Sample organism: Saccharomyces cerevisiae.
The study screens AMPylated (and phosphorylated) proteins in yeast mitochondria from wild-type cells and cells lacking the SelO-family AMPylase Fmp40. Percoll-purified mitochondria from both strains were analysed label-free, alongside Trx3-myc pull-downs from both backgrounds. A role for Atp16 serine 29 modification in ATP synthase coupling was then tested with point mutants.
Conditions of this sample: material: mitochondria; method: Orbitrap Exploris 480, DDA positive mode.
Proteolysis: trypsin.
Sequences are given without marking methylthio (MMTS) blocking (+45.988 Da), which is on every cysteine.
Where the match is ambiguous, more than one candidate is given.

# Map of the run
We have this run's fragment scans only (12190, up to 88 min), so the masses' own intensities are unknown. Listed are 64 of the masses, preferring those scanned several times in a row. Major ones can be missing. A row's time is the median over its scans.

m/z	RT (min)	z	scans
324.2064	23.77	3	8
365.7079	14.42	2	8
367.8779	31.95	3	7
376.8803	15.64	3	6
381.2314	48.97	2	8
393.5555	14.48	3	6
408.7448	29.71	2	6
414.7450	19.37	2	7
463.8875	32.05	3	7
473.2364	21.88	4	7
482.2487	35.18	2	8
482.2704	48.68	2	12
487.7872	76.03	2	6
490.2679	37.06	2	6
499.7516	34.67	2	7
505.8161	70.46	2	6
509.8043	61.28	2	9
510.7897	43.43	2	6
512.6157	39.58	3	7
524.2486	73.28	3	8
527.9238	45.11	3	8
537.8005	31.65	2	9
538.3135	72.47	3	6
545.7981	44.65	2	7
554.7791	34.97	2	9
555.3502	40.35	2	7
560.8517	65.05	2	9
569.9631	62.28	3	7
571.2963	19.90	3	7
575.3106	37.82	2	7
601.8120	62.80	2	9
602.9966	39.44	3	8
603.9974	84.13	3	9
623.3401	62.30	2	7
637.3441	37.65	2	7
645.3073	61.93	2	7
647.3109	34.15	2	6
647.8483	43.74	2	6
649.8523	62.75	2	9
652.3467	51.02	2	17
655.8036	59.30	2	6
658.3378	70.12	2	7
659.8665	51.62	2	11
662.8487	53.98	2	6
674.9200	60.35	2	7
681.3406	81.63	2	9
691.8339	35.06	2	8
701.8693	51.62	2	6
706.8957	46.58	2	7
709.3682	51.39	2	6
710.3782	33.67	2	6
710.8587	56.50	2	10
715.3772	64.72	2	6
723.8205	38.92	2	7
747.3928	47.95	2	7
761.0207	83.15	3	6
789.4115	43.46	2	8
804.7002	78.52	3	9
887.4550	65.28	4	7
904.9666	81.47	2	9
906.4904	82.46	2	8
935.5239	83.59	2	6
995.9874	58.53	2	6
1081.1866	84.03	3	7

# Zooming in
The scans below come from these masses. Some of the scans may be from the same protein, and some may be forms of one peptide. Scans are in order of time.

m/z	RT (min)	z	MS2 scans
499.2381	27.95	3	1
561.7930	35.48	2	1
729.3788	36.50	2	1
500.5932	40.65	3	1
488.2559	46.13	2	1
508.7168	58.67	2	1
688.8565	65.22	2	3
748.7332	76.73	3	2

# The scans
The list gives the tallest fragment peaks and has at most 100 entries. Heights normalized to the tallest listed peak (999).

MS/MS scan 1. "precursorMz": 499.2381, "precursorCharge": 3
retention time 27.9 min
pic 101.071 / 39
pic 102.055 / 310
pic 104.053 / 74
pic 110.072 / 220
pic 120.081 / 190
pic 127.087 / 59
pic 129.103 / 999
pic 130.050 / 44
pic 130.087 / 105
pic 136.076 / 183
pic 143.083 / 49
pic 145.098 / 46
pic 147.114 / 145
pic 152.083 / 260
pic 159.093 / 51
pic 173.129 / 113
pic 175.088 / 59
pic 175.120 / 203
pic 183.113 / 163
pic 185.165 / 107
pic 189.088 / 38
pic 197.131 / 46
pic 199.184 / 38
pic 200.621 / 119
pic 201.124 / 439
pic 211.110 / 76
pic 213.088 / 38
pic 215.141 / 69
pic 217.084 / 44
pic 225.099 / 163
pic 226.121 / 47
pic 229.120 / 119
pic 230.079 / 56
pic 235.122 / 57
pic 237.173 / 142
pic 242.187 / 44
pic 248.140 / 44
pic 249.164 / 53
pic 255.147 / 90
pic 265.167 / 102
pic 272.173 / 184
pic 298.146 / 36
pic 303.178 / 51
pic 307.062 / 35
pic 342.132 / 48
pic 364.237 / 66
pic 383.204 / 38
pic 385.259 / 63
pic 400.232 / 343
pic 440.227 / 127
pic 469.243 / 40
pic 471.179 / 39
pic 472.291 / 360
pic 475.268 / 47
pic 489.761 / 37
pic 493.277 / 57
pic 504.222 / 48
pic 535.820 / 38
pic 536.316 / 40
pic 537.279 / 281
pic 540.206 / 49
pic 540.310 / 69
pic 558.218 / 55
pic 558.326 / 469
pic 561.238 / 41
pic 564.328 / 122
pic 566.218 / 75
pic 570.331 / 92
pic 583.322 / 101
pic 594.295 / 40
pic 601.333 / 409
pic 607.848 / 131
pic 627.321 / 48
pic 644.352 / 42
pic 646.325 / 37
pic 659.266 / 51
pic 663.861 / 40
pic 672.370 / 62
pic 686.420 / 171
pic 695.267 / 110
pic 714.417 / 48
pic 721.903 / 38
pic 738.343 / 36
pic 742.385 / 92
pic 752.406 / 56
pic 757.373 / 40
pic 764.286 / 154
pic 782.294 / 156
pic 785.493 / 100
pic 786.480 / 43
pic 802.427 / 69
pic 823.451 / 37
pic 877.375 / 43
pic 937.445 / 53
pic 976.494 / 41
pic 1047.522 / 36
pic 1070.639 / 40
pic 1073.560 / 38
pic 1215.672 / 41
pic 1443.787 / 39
Putative peptide: SHPDEESLESLPR
Confidence: 99%
Matched peaks: 102.055 -> immonium E; 110.072 -> immonium H; 175.120 -> y(1); 225.099 -> b(2); 255.147 -> y(2)-NH3; 272.173 -> y(2); 342.132 -> PDE internal; 385.259 -> y(3); 472.291 -> y(4); 566.218 -> b(5); 583.322 -> y(5)-H2O; 601.333 -> y(5); 695.267 -> b(6); 714.417 -> y(6); 764.286 -> b(7)-H2O; 782.294 -> b(7); 877.375 -> b(8)-H2O

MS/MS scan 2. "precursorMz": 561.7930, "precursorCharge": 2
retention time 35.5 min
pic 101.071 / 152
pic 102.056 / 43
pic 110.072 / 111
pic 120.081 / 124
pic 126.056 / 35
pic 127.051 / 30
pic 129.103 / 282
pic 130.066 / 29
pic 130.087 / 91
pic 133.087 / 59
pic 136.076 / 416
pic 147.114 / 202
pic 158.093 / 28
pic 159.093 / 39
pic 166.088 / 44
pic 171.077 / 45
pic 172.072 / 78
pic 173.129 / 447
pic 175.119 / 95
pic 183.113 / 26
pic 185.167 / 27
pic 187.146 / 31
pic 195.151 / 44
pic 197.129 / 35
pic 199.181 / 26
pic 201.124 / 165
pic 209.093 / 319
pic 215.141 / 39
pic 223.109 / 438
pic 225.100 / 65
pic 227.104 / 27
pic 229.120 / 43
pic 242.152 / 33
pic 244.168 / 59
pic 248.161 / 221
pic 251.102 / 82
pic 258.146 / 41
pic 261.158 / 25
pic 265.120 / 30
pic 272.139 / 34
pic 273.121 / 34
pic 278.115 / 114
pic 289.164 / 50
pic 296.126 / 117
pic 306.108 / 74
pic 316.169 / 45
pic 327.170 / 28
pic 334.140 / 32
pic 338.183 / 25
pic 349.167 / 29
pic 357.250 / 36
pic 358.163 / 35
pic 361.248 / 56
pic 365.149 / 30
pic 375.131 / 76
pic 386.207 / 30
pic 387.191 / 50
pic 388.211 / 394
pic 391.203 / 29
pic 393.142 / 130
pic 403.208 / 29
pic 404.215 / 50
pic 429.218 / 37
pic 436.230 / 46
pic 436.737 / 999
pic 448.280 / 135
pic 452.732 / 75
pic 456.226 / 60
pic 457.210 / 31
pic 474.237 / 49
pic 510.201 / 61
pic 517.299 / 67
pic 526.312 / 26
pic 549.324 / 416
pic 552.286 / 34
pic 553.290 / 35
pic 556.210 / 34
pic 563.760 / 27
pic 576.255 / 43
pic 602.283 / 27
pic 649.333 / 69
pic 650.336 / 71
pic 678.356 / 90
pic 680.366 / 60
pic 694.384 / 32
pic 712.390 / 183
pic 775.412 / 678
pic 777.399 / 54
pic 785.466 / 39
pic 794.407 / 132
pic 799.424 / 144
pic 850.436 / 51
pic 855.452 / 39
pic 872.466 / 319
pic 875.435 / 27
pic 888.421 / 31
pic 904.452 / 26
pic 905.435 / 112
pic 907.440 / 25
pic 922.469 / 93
Putative peptide: SLQNYLQEK
Confidence: 99%
Matched peaks: 101.071 -> immonium Q; 102.056 -> immonium E; 129.103 -> y(1)-H2O; 130.087 -> y(1)-NH3; 136.076 -> immonium Y; 147.114 -> y(1); 173.129 -> a(2); 183.113 -> b(2)-H2O; 201.124 -> b(2); 258.146 -> y(2)-H2O; 386.207 -> y(3)-H2O; 387.191 -> y(3)-NH3; 404.215 -> y(3); 452.732 -> y(7)-H2O++; 517.299 -> y(4); 680.366 -> y(5); 794.407 -> y(6); 904.452 -> y(7)-H2O; 905.435 -> y(7)-NH3; 922.469 -> y(7)

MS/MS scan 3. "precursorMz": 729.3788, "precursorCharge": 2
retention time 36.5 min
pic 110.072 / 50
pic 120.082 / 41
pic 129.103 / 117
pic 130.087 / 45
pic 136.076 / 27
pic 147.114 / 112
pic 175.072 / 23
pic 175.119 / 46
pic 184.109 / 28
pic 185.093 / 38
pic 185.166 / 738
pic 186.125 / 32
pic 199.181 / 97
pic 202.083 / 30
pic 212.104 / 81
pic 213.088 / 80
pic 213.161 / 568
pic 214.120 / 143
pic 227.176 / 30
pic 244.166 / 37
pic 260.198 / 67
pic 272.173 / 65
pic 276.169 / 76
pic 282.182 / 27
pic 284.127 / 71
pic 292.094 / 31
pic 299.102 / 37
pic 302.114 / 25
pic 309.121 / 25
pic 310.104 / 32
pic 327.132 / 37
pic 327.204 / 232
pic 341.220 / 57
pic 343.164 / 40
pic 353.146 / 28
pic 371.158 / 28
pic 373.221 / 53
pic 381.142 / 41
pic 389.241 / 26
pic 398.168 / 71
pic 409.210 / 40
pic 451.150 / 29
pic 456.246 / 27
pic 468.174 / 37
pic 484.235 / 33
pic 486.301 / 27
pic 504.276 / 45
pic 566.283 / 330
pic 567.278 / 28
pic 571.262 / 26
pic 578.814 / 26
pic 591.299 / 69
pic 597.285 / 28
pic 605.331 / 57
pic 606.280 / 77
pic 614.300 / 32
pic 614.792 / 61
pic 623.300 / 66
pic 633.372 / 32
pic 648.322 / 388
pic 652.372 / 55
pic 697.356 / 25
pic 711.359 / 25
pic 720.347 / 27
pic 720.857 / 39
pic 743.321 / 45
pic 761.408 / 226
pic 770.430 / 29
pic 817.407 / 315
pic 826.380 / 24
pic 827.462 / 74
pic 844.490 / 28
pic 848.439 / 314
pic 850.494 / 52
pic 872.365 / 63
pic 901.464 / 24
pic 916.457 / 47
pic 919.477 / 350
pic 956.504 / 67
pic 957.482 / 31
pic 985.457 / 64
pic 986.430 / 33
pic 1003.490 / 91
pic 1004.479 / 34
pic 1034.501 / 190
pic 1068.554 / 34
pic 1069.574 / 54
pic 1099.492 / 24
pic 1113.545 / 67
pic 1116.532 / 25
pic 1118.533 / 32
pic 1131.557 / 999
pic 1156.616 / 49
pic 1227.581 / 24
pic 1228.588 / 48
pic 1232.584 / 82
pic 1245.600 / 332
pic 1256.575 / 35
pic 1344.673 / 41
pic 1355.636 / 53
Putative peptide: IVNPDASLGSDELK
Confidence: 99%
Matched peaks: 129.103 -> y(1)-H2O; 130.087 -> y(1)-NH3; 147.114 -> y(1); 184.109 -> NP-CO internal; 185.093 -> PD-CO internal; 185.166 -> a(2); 186.125 -> VN-CO internal; 212.104 -> NP internal; 213.088 -> PD internal; 213.161 -> b(2); 214.120 -> VN internal; 260.198 -> y(2); 284.127 -> PDA internal; 327.132 -> NPD internal; 327.204 -> b(3); 371.158 -> PDAS internal; 389.241 -> y(3); 398.168 -> NPDA internal; 566.283 -> y(11)++; 591.299 -> y(5); 614.300 -> y(12)-H2O++; 614.792 -> y(12)-NH3++; 623.300 -> y(12)++; 648.322 -> y(6); 697.356 -> b(7); 761.408 -> y(7); 848.439 -> y(8); 901.464 -> y(9)-H2O; 919.477 -> y(9); 1034.501 -> y(10); 1113.545 -> y(11)-H2O; 1131.557 -> y(11); 1227.581 -> y(12)-H2O; 1245.600 -> y(12); 1344.673 -> y(13)

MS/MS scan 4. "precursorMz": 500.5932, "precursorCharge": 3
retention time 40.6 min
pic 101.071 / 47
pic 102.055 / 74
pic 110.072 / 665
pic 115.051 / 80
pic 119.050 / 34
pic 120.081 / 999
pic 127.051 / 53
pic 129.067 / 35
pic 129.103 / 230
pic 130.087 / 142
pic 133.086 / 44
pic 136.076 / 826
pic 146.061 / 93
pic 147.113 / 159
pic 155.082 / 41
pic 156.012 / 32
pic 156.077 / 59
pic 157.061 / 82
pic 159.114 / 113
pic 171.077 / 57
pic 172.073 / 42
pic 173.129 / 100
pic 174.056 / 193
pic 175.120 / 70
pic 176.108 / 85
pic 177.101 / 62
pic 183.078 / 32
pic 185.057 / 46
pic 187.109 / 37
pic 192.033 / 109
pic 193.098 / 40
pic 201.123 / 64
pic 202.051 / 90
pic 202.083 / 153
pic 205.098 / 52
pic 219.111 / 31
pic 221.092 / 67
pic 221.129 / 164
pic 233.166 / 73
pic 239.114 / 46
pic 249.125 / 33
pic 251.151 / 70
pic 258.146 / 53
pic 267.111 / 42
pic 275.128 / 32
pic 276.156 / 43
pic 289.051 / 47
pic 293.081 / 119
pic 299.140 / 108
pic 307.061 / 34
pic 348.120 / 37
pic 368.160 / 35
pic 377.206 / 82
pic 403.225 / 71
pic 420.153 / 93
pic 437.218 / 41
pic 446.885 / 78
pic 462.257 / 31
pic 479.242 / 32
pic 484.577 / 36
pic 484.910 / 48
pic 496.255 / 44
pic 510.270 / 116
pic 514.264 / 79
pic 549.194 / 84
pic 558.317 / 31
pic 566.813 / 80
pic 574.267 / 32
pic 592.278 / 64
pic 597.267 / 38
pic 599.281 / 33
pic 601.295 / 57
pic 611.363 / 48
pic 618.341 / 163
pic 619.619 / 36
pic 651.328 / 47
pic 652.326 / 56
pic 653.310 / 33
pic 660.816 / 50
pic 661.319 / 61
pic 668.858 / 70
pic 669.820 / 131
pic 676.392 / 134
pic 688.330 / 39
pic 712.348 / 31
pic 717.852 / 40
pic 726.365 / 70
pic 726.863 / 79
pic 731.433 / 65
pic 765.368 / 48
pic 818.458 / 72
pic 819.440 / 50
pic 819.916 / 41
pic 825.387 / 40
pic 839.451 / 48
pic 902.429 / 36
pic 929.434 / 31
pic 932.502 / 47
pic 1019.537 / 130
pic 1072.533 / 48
Putative peptide: YGFLSNSISKPMR
Confidence: 99%
Matched peaks: 120.081 -> immonium F; 136.076 -> immonium Y; 175.120 -> y(1); 193.098 -> a(2); 221.092 -> b(2); 368.160 -> b(3); 510.270 -> y(9)++; 566.813 -> y(10)++; 618.341 -> y(5); 668.858 -> y(12)++; 731.433 -> y(6); 818.458 -> y(7); 932.502 -> y(8); 1019.537 -> y(9)

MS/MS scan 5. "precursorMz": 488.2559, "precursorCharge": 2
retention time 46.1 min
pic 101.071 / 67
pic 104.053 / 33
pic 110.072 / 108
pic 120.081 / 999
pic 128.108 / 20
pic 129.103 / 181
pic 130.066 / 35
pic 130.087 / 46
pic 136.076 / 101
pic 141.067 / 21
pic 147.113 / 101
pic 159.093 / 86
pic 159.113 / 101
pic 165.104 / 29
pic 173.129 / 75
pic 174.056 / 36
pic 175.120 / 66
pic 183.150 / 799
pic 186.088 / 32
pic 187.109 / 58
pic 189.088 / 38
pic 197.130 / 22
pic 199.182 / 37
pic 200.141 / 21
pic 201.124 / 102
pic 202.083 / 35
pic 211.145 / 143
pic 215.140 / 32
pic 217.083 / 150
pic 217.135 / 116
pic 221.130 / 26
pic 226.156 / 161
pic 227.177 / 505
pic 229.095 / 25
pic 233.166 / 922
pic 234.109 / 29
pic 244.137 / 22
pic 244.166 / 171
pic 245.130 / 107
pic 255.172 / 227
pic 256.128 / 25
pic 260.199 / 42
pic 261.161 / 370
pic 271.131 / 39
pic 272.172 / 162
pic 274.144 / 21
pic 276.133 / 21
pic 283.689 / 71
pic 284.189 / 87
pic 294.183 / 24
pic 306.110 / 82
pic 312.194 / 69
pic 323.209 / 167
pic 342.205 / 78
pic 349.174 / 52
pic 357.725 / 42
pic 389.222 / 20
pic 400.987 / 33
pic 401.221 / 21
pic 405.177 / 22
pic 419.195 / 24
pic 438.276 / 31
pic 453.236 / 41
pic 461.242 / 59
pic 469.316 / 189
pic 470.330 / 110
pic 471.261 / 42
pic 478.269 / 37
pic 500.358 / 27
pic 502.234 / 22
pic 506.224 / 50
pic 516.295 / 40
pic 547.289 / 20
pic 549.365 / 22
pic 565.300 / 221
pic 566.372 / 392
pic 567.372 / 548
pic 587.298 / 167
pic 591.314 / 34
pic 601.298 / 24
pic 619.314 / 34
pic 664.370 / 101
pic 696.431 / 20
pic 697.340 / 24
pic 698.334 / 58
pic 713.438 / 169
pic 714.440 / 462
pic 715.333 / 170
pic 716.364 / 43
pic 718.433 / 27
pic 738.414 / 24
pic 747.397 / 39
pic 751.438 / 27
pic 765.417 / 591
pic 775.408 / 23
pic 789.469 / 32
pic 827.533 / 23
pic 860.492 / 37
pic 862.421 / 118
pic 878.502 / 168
Putative peptide: IFQWEPR
Confidence: 99%
Matched peaks: 101.071 -> immonium Q; 120.081 -> immonium F; 159.093 -> immonium W; 175.120 -> y(1); 233.166 -> a(2); 261.161 -> b(2); 272.172 -> y(2); 349.174 -> y(5)-H2O++; 389.222 -> b(3); 401.221 -> y(3); 587.298 -> y(4); 697.340 -> y(5)-H2O; 698.334 -> y(5)-NH3; 862.421 -> y(6)

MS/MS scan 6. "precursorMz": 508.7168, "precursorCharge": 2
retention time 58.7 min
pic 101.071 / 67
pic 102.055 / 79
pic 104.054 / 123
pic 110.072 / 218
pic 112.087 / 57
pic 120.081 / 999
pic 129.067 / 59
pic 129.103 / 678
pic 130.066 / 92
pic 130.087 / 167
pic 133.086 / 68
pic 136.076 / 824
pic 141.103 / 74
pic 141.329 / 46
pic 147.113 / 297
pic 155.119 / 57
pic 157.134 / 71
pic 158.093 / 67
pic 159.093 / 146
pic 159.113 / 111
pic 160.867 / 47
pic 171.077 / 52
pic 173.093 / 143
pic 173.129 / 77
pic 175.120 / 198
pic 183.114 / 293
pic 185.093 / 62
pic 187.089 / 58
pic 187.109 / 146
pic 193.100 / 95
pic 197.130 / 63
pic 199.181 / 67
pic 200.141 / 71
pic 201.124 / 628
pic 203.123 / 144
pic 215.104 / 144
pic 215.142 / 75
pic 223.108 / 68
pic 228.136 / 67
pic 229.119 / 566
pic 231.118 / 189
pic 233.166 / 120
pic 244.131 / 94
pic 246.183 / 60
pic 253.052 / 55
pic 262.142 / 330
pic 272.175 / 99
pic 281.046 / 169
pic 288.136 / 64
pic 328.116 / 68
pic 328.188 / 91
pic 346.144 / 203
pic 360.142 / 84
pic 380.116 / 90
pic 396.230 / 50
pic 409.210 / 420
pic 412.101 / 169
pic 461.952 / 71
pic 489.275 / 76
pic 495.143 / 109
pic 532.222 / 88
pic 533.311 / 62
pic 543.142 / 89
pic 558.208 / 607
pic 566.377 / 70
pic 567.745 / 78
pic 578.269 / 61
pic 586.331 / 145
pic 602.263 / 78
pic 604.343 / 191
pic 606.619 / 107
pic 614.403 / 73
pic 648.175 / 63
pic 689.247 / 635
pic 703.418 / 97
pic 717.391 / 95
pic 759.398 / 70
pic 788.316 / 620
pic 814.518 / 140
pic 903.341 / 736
Putative peptide: IDVMCFDK
Confidence: 99%
Matched peaks: 104.054 -> immonium M; 120.081 -> immonium F; 129.103 -> y(1)-H2O; 130.087 -> y(1)-NH3; 147.113 -> y(1); 187.109 -> DV-CO internal; 201.124 -> a(2); 203.123 -> VM-CO internal; 215.104 -> DV internal; 229.119 -> b(2); 231.118 -> VM internal; 244.131 -> y(2)-H2O; 253.052 -> MC-CO internal; 262.142 -> y(2); 281.046 -> MC internal; 328.188 -> b(3); 346.144 -> DVM internal; 380.116 -> VMC internal; 409.210 -> y(3); 412.101 -> CFD internal; 495.143 -> DVMC internal; 543.142 -> MCFD internal; 558.208 -> y(4); 689.247 -> y(5); 788.316 -> y(6); 903.341 -> y(7)

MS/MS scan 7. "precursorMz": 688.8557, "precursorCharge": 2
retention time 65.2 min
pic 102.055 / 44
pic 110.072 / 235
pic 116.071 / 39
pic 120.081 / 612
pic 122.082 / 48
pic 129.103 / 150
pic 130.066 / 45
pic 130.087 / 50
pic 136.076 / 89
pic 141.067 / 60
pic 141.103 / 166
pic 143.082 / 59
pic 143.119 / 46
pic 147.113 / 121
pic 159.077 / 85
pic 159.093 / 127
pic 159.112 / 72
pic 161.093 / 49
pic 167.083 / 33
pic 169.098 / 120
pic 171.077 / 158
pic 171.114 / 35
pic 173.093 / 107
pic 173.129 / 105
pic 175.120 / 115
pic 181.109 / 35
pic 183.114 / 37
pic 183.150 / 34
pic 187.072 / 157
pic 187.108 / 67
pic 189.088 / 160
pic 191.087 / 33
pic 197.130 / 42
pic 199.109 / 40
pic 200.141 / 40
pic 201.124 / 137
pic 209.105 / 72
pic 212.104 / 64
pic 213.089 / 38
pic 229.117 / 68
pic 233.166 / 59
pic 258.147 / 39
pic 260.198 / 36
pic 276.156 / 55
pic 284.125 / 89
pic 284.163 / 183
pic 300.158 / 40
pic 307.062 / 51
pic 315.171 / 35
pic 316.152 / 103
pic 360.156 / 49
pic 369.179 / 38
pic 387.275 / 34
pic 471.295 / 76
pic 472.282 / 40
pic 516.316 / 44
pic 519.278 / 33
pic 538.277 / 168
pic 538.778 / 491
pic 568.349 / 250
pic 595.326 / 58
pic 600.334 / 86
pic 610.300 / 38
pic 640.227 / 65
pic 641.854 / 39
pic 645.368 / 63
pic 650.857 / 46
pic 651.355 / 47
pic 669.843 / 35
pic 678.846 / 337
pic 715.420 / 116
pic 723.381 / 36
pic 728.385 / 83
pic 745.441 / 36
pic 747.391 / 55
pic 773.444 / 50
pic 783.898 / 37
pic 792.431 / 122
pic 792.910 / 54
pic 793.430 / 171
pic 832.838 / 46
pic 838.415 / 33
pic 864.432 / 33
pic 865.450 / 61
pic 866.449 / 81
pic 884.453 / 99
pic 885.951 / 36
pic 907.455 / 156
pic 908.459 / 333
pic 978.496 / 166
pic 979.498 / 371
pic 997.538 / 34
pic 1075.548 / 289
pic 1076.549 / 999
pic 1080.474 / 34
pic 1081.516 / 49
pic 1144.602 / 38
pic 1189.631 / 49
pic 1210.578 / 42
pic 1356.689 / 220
Putative peptide: STLPADFEEVLR
Confidence: 99%
Matched peaks: 102.055 -> immonium E; 120.081 -> immonium F; 161.093 -> a(2); 171.077 -> b(2)-H2O; 175.120 -> y(1); 189.088 -> b(2); 284.125 -> PAD internal; 284.163 -> b(3)-H2O; 387.275 -> y(3); 516.316 -> y(4); 538.277 -> y(9)++; 645.368 -> y(5); 792.431 -> y(6); 907.455 -> y(7); 978.496 -> y(8); 1075.548 -> y(9)

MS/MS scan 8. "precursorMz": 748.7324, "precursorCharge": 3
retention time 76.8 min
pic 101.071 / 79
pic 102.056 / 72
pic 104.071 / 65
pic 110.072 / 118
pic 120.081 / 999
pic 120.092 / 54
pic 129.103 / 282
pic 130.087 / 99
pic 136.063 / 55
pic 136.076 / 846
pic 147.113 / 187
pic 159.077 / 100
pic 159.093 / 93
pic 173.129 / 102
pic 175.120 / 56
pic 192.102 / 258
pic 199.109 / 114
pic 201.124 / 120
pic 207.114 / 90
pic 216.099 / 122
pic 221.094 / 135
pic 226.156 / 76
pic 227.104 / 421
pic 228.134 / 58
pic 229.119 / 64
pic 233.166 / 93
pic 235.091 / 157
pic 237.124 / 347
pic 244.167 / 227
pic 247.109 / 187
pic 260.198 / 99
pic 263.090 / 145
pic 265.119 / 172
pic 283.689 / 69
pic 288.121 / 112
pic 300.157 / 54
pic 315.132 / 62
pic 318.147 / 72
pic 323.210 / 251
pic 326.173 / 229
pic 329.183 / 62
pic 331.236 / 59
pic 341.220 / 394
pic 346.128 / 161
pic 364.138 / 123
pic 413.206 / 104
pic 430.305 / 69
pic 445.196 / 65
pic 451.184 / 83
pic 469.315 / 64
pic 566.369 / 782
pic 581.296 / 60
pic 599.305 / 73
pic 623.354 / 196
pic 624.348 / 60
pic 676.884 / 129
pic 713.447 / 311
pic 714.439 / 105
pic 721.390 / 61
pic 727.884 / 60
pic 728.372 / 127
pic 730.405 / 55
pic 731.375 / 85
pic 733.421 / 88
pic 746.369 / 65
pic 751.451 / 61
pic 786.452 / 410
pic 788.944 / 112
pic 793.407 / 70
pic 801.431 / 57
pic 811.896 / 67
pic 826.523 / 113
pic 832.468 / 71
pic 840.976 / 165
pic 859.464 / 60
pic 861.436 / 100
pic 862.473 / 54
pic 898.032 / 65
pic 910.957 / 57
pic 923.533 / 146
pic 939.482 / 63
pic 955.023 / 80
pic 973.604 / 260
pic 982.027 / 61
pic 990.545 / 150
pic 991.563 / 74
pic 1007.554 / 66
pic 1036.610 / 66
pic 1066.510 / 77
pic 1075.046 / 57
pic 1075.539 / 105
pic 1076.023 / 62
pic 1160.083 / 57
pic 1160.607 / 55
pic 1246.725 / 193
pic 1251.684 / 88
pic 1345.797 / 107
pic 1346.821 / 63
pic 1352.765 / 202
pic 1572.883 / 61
Putative peptide: YTADLSQITSQIHQLDVALK
Confidence: 99%
Matched peaks: 101.071 -> immonium Q; 110.072 -> immonium H; 129.103 -> y(1)-H2O; 130.087 -> y(1)-NH3; 136.076 -> immonium Y; 147.113 -> y(1); 237.124 -> a(2); 247.109 -> b(2)-H2O; 260.198 -> y(2); 265.119 -> b(2); 288.121 -> TAD internal; 300.157 -> ADL internal; 318.147 -> b(3)-H2O; 329.183 -> LSQ internal; 331.236 -> y(3); 430.305 -> y(4); 451.184 -> b(4); 676.884 -> y(12)++; 733.421 -> y(13)++; 788.944 -> y(14)-NH3++; 832.468 -> y(15)-NH3++; 840.976 -> y(15)++; 923.533 -> y(8); 955.023 -> y(17)++; 982.027 -> y(18)-NH3++; 990.545 -> y(18)++; 1036.610 -> y(9); 1352.765 -> y(12)

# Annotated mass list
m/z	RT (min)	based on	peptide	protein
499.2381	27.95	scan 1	SHPDEESLESLPR	KKQ8
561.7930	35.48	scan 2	SLQNYLQEK	KKQ8
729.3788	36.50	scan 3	IVNPDASLGSDELK	KKQ8
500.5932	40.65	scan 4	YGFLSNSISKPMR	YMR130W
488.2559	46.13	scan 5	IFQWEPR	KKQ8
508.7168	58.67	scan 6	IDVMCFDK	YPK9
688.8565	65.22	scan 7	STLPADFEEVLR	YPK9
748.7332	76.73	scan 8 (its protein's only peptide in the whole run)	YTADLSQITSQIHQLDVALK	LNP1 (rests on one peptide)

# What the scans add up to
- Scans 1, 2, 3 and 5: 4 peptides of Probable serine/threonine-protein kinase KKQ8 (KKQ8, P36004). These scans cover residues 232-244, 359-372, 384-392 and 692-698 of its 724 residues.
- Scans 6 and 7: 2 peptides of Vacuolar cation-transporting ATPase YPK9 (YPK9, Q12697). These scans cover residues 775-782 and 971-982 of its 1472 residues.